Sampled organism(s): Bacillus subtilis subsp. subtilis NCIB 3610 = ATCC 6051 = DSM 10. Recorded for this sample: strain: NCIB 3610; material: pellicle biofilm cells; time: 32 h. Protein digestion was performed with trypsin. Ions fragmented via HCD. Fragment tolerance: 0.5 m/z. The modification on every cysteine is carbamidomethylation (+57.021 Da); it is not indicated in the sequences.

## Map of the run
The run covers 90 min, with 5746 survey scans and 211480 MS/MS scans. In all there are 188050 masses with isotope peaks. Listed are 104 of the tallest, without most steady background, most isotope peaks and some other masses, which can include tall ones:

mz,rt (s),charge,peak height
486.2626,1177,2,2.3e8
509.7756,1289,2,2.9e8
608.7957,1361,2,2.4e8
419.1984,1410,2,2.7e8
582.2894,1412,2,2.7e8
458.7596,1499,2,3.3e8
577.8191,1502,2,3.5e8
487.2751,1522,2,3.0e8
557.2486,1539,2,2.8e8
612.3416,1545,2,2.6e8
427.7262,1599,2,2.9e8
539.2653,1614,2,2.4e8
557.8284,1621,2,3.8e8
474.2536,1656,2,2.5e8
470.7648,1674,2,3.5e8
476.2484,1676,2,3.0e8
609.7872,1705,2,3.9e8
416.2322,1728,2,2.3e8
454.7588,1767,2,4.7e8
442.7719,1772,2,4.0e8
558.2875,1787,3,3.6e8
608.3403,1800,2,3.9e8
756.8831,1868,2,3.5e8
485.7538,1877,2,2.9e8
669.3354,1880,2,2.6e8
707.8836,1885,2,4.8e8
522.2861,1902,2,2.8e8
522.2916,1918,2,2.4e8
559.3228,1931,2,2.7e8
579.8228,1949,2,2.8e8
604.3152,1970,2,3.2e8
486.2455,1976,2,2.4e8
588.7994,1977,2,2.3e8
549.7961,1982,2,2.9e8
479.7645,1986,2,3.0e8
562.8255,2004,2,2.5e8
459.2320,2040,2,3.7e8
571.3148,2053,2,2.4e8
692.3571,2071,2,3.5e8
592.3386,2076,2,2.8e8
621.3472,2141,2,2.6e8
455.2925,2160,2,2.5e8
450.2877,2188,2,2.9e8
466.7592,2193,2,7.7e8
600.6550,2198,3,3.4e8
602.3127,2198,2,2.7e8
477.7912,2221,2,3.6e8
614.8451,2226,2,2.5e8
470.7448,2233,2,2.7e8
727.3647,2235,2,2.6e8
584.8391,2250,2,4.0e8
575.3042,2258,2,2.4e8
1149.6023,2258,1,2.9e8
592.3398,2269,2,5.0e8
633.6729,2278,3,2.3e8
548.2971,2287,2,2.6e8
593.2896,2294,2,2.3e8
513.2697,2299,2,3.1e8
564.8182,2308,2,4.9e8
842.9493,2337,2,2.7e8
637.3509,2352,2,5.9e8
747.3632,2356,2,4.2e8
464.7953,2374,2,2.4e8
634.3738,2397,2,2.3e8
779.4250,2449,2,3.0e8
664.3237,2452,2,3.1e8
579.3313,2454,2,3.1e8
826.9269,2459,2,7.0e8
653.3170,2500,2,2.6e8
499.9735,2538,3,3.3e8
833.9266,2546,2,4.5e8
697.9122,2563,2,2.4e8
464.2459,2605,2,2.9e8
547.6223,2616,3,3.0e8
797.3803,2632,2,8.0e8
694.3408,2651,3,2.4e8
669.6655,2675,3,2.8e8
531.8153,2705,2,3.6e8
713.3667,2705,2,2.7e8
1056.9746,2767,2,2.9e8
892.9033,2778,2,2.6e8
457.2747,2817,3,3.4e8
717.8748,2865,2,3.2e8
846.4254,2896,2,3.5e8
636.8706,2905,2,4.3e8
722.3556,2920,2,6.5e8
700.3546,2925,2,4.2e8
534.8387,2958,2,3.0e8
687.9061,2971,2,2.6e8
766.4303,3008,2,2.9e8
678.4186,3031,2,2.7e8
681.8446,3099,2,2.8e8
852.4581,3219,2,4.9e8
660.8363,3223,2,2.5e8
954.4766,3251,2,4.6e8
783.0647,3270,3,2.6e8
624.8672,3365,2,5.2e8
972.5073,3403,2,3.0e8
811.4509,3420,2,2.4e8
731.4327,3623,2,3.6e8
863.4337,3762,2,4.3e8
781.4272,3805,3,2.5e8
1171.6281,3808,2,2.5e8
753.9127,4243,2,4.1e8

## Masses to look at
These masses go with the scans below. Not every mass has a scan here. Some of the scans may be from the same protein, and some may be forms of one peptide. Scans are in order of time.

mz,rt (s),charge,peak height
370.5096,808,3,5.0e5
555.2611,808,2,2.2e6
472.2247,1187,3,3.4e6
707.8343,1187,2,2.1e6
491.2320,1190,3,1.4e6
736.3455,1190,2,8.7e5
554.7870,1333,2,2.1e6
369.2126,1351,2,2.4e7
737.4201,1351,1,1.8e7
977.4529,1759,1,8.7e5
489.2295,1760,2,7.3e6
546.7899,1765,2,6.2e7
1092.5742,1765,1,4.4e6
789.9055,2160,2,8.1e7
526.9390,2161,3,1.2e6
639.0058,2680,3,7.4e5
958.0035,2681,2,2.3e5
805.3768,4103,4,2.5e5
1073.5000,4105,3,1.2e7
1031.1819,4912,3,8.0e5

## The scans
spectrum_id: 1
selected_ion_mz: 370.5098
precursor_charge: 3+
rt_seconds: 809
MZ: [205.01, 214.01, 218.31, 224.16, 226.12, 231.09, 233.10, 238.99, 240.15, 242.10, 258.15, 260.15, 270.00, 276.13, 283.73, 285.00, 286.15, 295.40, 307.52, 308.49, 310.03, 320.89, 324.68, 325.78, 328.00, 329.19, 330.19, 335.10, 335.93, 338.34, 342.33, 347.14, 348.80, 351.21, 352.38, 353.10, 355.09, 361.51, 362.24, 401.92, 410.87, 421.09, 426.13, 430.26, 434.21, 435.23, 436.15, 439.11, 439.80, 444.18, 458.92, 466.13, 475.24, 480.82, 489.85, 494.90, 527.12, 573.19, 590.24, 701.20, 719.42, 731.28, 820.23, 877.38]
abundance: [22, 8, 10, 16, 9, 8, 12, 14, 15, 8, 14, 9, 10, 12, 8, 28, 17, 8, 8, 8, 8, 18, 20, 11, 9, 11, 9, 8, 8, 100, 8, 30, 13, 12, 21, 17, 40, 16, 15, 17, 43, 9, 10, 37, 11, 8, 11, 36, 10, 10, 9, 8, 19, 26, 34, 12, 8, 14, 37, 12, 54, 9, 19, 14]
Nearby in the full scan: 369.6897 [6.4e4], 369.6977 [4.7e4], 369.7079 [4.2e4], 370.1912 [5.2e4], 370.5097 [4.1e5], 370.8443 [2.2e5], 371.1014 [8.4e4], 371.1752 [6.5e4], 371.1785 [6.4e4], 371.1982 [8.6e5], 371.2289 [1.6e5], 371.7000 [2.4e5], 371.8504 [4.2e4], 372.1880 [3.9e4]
Assignment: MTGTEDKAEK
Probability correct: 99%
Source protein: Iron(3+)-hydroxamate-binding protein FhuD (fhuD, P37580)
Peak identities:
* 205.01 = a2
* 233.10 = b2
* 276.13 = y2
* 347.14 = y3
* 410.87 = y7^2+
* 430.26 = y8-H2O^2+
* 439.11 = y8^2+
* 475.24 = y4
* 489.85 = y9^2+
* 590.24 = y5
* 719.42 = y6
* 877.38 = y8

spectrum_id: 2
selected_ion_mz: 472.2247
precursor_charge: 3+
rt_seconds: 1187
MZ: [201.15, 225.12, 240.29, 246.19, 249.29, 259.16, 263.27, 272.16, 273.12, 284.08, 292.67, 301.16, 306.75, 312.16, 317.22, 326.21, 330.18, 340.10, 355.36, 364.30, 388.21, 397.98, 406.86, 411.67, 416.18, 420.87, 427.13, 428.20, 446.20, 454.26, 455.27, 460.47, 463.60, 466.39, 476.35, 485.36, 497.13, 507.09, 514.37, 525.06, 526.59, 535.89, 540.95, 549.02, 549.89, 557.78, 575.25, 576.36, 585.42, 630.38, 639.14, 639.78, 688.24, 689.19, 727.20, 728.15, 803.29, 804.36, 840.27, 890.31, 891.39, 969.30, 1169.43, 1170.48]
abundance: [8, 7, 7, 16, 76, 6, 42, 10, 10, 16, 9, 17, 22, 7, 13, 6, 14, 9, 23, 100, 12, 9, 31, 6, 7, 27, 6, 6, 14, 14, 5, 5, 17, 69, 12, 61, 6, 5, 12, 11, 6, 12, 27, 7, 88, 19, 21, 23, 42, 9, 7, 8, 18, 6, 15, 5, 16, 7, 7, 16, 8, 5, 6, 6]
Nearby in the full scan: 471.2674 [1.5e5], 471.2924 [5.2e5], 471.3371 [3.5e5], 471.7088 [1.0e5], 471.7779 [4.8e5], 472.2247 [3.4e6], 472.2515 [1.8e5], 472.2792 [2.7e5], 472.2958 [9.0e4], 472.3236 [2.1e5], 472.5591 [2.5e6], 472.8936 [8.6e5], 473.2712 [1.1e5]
Assignment: HYSHSDIEEAVK
Probability correct: 99%
Source protein: Spore coat protein G (cotG, P39801)
Peak identities:
* 246.19 = y2
* 263.27 = b4^2+
* 273.12 = a2
* 301.16 = b2
* 306.75 = b5^2+
* 317.22 = y3
* 355.36 = b6-H2O^2+
* 364.30 = b6^2+
* 388.21 = b3
* 411.67 = b7-H2O^2+
* 420.87 = b7^2+
* 428.20 = y4-H2O
* 446.20 = y4
* 466.39 = precursor-H2O^3+
* 476.35 = b8-H2O^2+
* 485.36 = b8^2+
* 497.13 = a4
* 507.09 = b4-H2O
* 514.37 = y9^2+
* 525.06 = b4
* 540.95 = b9-H2O^2+
* 549.89 = b9^2+
* 557.78 = y10^2+
* 575.25 = y5
* 576.36 = b10-H2O^2+
* 585.42 = b10^2+
* 630.38 = y11-H2O^2+
* 639.78 = y11^2+
* 688.24 = y6
* 689.19 = y6 iso1
* 727.20 = b6
* 728.15 = b6 iso1
* 803.29 = y7
* 804.36 = y7 iso1
* 840.27 = b7
* 890.31 = y8
* 891.39 = y8 iso1
* 969.30 = b8
* 1169.43 = b10
* 1170.48 = b10 iso1

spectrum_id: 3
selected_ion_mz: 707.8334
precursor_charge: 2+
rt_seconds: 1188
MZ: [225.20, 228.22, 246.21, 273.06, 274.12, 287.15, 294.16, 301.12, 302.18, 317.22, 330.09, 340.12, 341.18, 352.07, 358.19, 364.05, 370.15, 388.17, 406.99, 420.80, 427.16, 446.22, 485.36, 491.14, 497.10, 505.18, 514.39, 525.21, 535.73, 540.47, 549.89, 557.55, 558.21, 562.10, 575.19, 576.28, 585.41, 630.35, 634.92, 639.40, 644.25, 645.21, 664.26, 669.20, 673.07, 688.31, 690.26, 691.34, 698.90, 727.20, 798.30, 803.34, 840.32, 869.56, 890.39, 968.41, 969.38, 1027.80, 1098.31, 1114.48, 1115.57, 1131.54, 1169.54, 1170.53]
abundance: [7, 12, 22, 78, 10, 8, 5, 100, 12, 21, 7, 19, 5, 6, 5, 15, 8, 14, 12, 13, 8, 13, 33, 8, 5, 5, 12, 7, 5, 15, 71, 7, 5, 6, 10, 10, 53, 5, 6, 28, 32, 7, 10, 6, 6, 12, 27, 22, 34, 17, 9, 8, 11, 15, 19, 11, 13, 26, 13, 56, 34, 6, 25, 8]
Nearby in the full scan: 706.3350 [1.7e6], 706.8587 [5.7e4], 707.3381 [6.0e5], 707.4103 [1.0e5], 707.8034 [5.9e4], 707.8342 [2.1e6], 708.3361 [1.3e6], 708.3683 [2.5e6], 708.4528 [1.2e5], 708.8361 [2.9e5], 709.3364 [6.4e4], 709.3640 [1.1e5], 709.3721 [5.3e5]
Same neutral mass as scan 2, at another charge and at about the same time. Shared peaks include that scan's y3, y4, y5, y6, y7, y8, y9^2+ and y11^2+.
Assignment: HYSHSDIEEAVK
Probability correct: 99%
Source protein: Spore coat protein G (cotG, P39801)
Peak identities:
* 228.22 = y2-H2O
* 246.21 = y2
* 273.06 = a2
* 301.12 = b2
* 317.22 = y3
* 370.15 = b3-H2O
* 388.17 = b3
* 420.80 = b7^2+
* 446.22 = y4
* 485.36 = b8^2+
* 497.10 = a4
* 514.39 = y9^2+
* 525.21 = b4
* 549.89 = b9^2+
* 575.19 = y5
* 585.41 = b10^2+
* 630.35 = y11-H2O^2+
* 634.92 = b11^2+
* 639.40 = y11^2+
* 688.31 = y6
* 698.90 = precursor-H2O^2+
* 727.20 = b6
* 803.34 = y7
* 840.32 = b7
* 890.39 = y8
* 969.38 = b8
* 1098.31 = b9
* 1114.48 = y10
* 1115.57 = y10 iso1
* 1169.54 = b10
* 1170.53 = b10 iso1

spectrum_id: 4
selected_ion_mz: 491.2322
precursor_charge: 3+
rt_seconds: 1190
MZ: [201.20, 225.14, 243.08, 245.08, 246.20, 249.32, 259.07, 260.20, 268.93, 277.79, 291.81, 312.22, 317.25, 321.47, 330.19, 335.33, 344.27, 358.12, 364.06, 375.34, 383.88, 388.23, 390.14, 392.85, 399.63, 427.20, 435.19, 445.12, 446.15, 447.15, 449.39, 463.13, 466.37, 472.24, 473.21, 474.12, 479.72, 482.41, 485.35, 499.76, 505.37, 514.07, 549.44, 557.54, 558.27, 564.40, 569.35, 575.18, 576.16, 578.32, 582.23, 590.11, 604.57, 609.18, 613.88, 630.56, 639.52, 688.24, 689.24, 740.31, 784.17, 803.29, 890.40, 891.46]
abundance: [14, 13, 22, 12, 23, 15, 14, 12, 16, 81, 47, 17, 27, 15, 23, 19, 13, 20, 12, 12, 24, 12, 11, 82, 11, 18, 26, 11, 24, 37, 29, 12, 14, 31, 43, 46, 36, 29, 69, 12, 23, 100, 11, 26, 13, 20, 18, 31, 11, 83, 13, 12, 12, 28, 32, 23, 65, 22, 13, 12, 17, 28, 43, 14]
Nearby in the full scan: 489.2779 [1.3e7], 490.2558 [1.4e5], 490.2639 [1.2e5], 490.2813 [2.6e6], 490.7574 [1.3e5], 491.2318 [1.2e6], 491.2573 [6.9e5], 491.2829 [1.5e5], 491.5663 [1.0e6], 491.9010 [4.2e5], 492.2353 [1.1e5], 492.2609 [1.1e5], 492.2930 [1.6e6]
Relative to scan 2, the neutral mass is about 57.02 Da heavier. Recurring here: scan 2's y2, y3, y4, y5, y6, y7, y8 and y11^2+. Shifted by that mass, divided by the ion's charge: that scan's b2 to 358.12 (b3 here), b3 to 445.12 (b4 here), b4 to 582.23 (b5 here), b4^2+ to 291.81 (b5^2+ here), b5^2+ to 335.33 (b6^2+ here).
Assignment: GHYSHSDIEEAVK
Probability correct: 99%
Source protein: Spore coat protein G (cotG, P39801)
Peak identities:
* 246.20 = y2
* 291.81 = b5^2+
* 317.25 = y3
* 335.33 = b6^2+
* 358.12 = b3
* 392.85 = b7^2+
* 445.12 = b4
* 446.15 = y4
* 449.39 = b8^2+
* 472.24 = y12^3+
* 485.35 = precursor-H2O^3+
* 514.07 = y9^2+ or b9^2+
* 575.18 = y5
* 576.16 = y5 iso1
* 578.32 = b10^2+
* 582.23 = b5
* 613.88 = b11^2+
* 639.52 = y11^2+
* 688.24 = y6
* 689.24 = y6 iso1
* 784.17 = b7
* 803.29 = y7
* 890.40 = y8
* 891.46 = y8 iso1

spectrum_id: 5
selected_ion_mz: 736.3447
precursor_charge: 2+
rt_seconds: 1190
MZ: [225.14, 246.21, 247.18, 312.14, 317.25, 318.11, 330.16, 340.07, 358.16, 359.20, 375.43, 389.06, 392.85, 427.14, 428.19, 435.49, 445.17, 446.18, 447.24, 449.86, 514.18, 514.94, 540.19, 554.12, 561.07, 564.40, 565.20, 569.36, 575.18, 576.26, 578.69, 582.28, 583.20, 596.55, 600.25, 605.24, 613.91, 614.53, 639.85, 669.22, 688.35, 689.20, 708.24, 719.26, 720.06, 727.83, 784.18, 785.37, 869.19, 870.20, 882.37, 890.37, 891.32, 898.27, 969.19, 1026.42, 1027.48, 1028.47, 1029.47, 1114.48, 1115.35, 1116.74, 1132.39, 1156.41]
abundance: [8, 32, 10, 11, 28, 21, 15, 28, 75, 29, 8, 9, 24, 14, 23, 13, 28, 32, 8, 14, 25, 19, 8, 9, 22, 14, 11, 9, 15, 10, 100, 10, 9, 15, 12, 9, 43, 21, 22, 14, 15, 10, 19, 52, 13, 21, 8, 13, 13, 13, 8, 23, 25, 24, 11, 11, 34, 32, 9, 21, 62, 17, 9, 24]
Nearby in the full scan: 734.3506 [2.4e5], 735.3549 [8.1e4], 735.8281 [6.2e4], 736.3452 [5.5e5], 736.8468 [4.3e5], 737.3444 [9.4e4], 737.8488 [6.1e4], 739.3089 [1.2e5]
The same neutral mass as scan 4, in a different charge state and at about the same time. The peaks in common include scan 4's b10^2+, b11^2+, y2, y3, y4, y5, y6 and y8.
Assignment: GHYSHSDIEEAVK
Probability correct: 99%
Source protein: Spore coat protein G (cotG, P39801)
Peak identities:
* 246.21 = y2
* 317.25 = y3
* 330.16 = a3
* 340.07 = b3-H2O
* 358.16 = b3
* 427.14 = b4-H2O
* 428.19 = y4-H2O
* 445.17 = b4
* 446.18 = y4
* 447.24 = y4 iso1
* 575.18 = y5
* 578.69 = b10^2+
* 582.28 = b5
* 613.91 = b11^2+
* 669.22 = b6
* 688.35 = y6
* 785.37 = y7-H2O
* 890.37 = y8
* 1026.42 = b9
* 1027.48 = y9
* 1114.48 = y10

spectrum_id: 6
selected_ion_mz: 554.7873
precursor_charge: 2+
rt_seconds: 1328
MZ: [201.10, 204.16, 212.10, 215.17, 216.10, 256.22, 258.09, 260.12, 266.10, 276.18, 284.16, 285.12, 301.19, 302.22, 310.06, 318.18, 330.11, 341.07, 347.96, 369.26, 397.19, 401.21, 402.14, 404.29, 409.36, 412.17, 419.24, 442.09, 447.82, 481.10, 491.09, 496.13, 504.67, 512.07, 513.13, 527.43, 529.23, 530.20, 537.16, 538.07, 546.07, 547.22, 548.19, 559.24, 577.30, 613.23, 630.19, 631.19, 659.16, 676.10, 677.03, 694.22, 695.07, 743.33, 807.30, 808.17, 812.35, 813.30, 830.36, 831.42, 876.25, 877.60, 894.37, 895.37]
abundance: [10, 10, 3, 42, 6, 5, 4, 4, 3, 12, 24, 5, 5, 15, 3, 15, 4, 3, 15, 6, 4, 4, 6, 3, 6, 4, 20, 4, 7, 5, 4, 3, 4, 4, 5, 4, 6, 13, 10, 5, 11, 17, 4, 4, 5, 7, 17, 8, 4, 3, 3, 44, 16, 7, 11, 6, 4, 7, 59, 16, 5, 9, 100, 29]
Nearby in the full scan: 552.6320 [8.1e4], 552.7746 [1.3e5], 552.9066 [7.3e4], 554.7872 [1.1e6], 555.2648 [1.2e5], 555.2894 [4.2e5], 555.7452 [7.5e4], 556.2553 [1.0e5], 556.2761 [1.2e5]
Assignment: TISIM(ox)QTNGK
Probability correct: 99%
Source protein: Iron(3+)-hydroxamate-binding protein FhuD (fhuD, P37580)
Peak identities:
* 204.16 = y2
* 215.17 = b2
* 284.16 = b3-H2O
* 301.19 = y3-NH3
* 302.22 = b3
* 318.18 = y3
* 347.96 = y6^2+
* 397.19 = b4-H2O
* 401.21 = y4-H2O
* 419.24 = y4
* 529.23 = y5-H2O
* 530.20 = y5-NH3
* 546.07 = precursor-H2O^2+
* 547.22 = y5
* 548.19 = y5 iso1
* 694.22 = y6
* 695.07 = y6 iso1
* 807.30 = y7
* 808.17 = y7 iso1
* 894.37 = y8
* 895.37 = y8 iso1

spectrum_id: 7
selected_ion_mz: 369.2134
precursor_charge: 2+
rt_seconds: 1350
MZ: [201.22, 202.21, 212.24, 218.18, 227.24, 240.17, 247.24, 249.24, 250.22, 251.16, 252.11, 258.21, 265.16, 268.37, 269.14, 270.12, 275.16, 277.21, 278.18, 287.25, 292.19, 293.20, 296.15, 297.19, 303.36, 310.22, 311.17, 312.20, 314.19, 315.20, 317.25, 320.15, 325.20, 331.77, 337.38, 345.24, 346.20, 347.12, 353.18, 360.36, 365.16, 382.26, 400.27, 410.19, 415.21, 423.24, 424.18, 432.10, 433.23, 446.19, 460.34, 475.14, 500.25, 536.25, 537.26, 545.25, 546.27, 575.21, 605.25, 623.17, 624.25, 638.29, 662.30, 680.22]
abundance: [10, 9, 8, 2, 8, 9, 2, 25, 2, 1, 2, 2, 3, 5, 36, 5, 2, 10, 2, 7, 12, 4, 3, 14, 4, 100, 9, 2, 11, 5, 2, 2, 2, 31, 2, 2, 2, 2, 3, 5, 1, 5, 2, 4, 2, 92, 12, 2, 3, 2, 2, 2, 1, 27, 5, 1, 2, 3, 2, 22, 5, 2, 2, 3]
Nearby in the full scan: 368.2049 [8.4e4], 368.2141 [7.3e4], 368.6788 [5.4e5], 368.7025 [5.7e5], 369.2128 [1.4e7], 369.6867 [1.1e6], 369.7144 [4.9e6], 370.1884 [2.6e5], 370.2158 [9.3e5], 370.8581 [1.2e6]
Assignment: GGSIIYK
Probability correct: 99%
Source protein: Iron(3+)-hydroxamate-binding protein FhuD (fhuD, P37580)
Peak identities:
* 269.14 = y4^2+
* 292.19 = y2-H2O
* 297.19 = b4-H2O
* 310.22 = y2
* 331.77 = y6-H2O^2+
* 410.19 = b5-H2O
* 423.24 = y3
* 424.18 = y3 iso1
* 536.25 = y4
* 537.26 = y4 iso1
* 623.17 = y5
* 624.25 = y5 iso1
* 662.30 = y6-H2O

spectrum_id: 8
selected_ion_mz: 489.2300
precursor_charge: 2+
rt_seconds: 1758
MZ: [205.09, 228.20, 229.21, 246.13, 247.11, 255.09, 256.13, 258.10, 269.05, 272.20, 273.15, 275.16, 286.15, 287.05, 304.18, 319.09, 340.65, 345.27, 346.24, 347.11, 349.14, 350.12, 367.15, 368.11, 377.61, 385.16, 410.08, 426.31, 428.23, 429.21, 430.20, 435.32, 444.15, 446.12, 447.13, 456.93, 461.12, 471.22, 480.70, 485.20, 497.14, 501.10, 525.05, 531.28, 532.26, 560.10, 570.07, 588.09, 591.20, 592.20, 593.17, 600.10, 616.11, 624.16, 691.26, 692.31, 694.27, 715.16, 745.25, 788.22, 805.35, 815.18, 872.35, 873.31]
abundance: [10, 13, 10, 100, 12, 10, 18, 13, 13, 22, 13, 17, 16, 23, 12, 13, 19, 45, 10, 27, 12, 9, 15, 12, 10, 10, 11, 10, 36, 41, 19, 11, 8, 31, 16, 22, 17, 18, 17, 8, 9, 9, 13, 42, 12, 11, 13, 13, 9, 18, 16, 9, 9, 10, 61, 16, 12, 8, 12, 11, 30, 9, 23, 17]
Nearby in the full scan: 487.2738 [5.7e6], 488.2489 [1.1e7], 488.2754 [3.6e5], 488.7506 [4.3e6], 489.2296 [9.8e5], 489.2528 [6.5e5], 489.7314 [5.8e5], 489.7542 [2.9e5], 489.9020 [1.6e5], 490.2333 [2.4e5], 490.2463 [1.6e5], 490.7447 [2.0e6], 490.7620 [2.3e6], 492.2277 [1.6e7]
Assignment: DGNCWVVK
Probability correct: 99%
Source protein: Spore coat protein G (cotG, P39801)
Peak identities:
* 246.13 = y2
* 269.05 = b3-H2O
* 287.05 = b3
* 345.27 = y3
* 531.28 = y4
* 532.26 = y4 iso1
* 616.11 = b5-NH3
* 691.26 = y5
* 692.31 = y5 iso1
* 715.16 = b6-NH3
* 805.35 = y6

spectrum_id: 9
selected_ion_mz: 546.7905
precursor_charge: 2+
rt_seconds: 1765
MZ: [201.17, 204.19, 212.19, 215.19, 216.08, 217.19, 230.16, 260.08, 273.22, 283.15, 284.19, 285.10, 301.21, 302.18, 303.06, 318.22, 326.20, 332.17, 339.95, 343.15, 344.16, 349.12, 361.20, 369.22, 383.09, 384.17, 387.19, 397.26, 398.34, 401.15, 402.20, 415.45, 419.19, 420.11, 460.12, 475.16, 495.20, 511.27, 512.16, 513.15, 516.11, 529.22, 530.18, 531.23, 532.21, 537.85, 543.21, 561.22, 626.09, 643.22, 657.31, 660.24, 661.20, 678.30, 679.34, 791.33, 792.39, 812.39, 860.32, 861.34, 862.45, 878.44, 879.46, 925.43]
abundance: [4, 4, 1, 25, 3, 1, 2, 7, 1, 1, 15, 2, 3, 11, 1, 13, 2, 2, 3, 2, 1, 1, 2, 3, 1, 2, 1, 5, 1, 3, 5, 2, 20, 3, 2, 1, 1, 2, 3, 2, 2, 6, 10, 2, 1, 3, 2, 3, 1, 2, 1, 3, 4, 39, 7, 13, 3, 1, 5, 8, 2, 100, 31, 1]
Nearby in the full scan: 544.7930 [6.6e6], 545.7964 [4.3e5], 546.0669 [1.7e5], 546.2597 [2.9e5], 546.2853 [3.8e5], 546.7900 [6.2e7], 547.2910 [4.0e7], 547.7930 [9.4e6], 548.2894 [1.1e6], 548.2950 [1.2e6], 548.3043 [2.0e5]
Relative to scan 6, the neutral mass is about 15.99 Da lighter. Shared peaks include scan 6's b2, b3, y2, y3 and y4. Shifted by that mass: that scan's y6 to 678.30, y7 to 791.33, y8 to 878.44.
Assignment: TISIMQTNGK
Probability correct: 99%
Source protein: Iron(3+)-hydroxamate-binding protein FhuD (fhuD, P37580)
Peak identities:
* 204.19 = y2
* 215.19 = b2
* 284.19 = b3-H2O
* 301.21 = y3-NH3
* 302.18 = b3
* 318.22 = y3
* 397.26 = b4-H2O
* 398.34 = b4-H2O iso1
* 401.15 = y4-H2O
* 402.20 = y4-NH3
* 419.19 = y4
* 420.11 = y4 iso1
* 530.18 = y5-NH3
* 531.23 = y5-NH3 iso1
* 537.85 = precursor-H2O^2+
* 660.24 = y6-H2O
* 661.20 = y6-NH3
* 678.30 = y6
* 679.34 = y6 iso1
* 791.33 = y7
* 792.39 = y7 iso1
* 878.44 = y8
* 879.46 = y8 iso1

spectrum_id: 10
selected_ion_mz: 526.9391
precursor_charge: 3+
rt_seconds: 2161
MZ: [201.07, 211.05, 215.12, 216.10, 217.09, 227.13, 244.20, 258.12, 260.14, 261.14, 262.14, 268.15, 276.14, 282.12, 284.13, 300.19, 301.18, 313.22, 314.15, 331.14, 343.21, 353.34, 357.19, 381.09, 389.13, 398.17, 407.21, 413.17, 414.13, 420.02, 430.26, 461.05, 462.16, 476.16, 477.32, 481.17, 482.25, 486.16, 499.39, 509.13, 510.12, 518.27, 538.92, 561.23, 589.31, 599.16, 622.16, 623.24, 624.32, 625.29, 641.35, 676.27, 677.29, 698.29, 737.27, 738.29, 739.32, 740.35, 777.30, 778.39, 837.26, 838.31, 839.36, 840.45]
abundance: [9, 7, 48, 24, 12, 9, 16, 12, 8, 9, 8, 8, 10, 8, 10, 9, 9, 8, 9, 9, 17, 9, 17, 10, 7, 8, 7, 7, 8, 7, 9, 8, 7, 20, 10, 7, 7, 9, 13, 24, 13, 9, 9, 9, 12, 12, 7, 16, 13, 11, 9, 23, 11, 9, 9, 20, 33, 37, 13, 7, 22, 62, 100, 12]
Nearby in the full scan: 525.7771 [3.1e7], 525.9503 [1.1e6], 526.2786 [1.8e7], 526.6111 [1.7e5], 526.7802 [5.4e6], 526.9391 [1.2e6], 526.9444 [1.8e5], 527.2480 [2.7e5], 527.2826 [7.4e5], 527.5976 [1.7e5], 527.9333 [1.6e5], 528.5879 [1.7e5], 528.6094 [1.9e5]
Assignment: AIDQGPGYTSISLEK
Probability correct: 90%
Source protein: Iron(3+)-hydroxamate-binding protein FhuD (fhuD, P37580)
Peak identities:
* 276.14 = y2
* 282.12 = b3-H2O
* 300.19 = b3
* 476.16 = y4
* 499.39 = y9^2+
* 589.31 = y5
* 622.16 = b7-NH3
* 676.27 = y6
* 677.29 = y6 iso1
* 777.30 = y7
* 778.39 = y7 iso1

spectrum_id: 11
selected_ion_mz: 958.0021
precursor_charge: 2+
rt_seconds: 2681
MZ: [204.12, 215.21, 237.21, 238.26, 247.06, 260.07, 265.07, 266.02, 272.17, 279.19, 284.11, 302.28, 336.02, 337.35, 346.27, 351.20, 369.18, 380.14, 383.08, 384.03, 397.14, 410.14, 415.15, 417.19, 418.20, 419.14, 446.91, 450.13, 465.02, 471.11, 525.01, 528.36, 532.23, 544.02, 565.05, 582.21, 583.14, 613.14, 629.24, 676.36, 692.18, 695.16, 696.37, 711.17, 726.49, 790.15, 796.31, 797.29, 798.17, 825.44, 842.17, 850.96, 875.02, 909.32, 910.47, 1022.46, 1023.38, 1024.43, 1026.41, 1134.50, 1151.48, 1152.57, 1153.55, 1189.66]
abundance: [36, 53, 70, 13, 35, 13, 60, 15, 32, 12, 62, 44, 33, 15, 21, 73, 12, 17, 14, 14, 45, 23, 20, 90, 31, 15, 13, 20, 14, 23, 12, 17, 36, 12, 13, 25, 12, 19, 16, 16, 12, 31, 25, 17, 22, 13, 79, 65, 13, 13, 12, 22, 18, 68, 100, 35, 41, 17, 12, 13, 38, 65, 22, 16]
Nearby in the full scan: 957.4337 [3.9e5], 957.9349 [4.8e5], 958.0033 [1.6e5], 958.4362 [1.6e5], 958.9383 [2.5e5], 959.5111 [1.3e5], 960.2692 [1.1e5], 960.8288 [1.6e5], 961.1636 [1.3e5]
Against scan 9, the neutral mass is about 822.42 Da heavier. The peaks in common include that scan's b2, b3 and y2.
Assignment: TISIMQTNGKDIYVFGK
Probability correct: 99%
Source protein: Iron(3+)-hydroxamate-binding protein FhuD (fhuD, P37580)
Peak identities:
* 204.12 = y2
* 215.21 = b2
* 284.11 = b3-H2O
* 302.28 = b3
* 351.20 = y3
* 397.14 = b4-H2O
* 415.15 = b4
* 450.13 = y4
* 528.36 = b5-H2O
* 726.49 = y6
* 850.96 = y15^2+
* 1026.41 = y9
* 1189.66 = b11

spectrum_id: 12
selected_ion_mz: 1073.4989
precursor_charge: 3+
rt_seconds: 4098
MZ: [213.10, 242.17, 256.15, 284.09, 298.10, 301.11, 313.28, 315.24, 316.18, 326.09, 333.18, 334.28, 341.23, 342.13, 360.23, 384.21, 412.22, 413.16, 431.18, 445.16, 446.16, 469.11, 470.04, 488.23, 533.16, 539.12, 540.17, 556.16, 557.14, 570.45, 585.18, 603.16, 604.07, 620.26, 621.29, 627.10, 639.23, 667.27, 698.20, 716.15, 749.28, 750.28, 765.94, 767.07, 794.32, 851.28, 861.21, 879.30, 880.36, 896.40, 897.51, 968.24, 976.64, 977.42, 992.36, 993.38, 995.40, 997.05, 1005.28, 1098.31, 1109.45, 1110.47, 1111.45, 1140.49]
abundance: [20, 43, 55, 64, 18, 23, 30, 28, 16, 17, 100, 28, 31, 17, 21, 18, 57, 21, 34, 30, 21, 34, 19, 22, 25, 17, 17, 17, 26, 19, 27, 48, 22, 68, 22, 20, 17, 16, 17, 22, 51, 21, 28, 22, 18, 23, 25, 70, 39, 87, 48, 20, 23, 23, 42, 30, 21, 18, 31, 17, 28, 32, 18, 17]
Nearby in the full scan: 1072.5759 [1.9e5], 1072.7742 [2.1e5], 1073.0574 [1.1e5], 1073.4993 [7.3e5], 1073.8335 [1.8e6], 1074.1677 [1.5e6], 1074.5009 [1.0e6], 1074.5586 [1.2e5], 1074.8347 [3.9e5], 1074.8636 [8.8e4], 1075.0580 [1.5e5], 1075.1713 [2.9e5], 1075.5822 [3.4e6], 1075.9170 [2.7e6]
Assignment: LPDFAGDYIFAGPWQSGGDDGGVFESSIWK
Probability correct: 90%
Source protein: Iron(3+)-hydroxamate-binding protein FhuD (fhuD, P37580)
Peak identities:
* 298.10 = a3
* 326.09 = b3
* 333.18 = y2
* 446.16 = y3
* 533.16 = y4
* 620.26 = y5
* 621.29 = y5 iso1
* 698.20 = b7-H2O
* 716.15 = b7
* 749.28 = y6
* 750.28 = y6 iso1
* 851.28 = a8
* 879.30 = b8
* 880.36 = b8 iso1
* 896.40 = y7
* 897.51 = y7 iso1
* 976.64 = y18^2+
* 992.36 = b9
* 993.38 = b9 iso1
* 995.40 = y8
* 1005.28 = y19^2+
* 1109.45 = y10

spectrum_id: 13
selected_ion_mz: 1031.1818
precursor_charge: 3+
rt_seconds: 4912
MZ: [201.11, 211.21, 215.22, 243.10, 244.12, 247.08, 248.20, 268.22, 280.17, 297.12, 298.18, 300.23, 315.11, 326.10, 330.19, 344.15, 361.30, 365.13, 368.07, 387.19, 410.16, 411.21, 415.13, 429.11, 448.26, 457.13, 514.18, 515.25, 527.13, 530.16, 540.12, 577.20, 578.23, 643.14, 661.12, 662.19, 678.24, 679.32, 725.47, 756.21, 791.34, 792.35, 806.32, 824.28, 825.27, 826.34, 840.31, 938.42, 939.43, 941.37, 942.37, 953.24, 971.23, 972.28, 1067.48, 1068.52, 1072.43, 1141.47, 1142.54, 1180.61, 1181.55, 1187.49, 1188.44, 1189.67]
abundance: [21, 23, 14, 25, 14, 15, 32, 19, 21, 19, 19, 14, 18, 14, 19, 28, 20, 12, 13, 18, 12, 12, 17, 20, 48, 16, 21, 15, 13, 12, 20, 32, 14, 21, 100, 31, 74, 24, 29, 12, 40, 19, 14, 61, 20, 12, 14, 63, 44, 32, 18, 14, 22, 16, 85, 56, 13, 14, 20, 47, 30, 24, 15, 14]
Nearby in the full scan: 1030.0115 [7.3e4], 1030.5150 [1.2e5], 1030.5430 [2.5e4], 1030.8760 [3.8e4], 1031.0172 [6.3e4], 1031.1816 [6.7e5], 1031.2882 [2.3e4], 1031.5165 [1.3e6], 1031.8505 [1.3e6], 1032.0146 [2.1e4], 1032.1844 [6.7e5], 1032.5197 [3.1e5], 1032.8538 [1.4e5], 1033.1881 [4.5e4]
Assignment: MDPIGFYFTDPISLEGQLEFITESLTK
Probability correct: 99%
Source protein: Iron(3+)-hydroxamate-binding protein FhuD (fhuD, P37580)
Peak identities:
* 247.08 = b2
* 248.20 = y2
* 326.10 = b3-H2O
* 344.15 = b3 or y3-NH3
* 361.30 = y3
* 448.26 = y4
* 457.13 = b4
* 514.18 = b5
* 577.20 = y5
* 578.23 = y5 iso1
* 661.12 = b6
* 662.19 = b6 iso1
* 678.24 = y6
* 679.32 = y6 iso1
* 791.34 = y7
* 792.35 = y7 iso1
* 806.32 = b7-H2O
* 824.28 = b7
* 825.27 = b7 iso1
* 938.42 = y8
* 939.43 = y8 iso1
* 953.24 = y17^2+ or b8-H2O
* 971.23 = b8
* 972.28 = b8 iso1
* 1067.48 = y9
* 1068.52 = y9 iso1
* 1072.43 = b9
* 1180.61 = y10
* 1181.55 = y10 iso1
* 1187.49 = b10
* 1188.44 = b10 iso1

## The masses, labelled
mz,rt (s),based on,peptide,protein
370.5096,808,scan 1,MTGTEDKAEK,fhuD
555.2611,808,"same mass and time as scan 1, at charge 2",MTGTEDKAEK,fhuD
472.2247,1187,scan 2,HYSHSDIEEAVK,cotG
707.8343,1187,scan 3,HYSHSDIEEAVK,cotG
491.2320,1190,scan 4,GHYSHSDIEEAVK,cotG
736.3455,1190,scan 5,GHYSHSDIEEAVK,cotG
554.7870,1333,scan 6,TISIM(ox)QTNGK,fhuD
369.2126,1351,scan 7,GGSIIYK,fhuD
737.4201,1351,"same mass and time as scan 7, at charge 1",GGSIIYK,fhuD
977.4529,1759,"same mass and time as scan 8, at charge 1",DGNCWVVK,cotG
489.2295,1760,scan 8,DGNCWVVK,cotG
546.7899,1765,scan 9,TISIMQTNGK,fhuD
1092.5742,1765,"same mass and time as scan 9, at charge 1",TISIMQTNGK,fhuD
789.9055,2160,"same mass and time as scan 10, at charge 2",AIDQGPGYTSISLEK,fhuD
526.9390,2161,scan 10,AIDQGPGYTSISLEK,fhuD
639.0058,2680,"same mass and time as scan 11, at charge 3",TISIMQTNGKDIYVFGK,fhuD
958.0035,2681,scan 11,TISIMQTNGKDIYVFGK,fhuD
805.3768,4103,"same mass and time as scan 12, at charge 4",LPDFAGDYIFAGPWQSGGDDGGVFESSIWK,fhuD
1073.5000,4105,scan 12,LPDFAGDYIFAGPWQSGGDDGGVFESSIWK,fhuD
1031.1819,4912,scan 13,MDPIGFYFTDPISLEGQLEFITESLTK,fhuD

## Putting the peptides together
- Scans 1, 6, 7, 9, 10, 11, 12 and 13: 7 peptides of Iron(3+)-hydroxamate-binding protein FhuD (fhuD, P37580). These scans cover residues 158-167, 191-207, 212-218, 232-276 and 289-315 of its 315 residues.
- Scans 2, 3, 4, 5 and 8: 3 peptides of Spore coat protein G (cotG, P39801). These scans cover residues 2-14 and 184-191 of its 195 residues.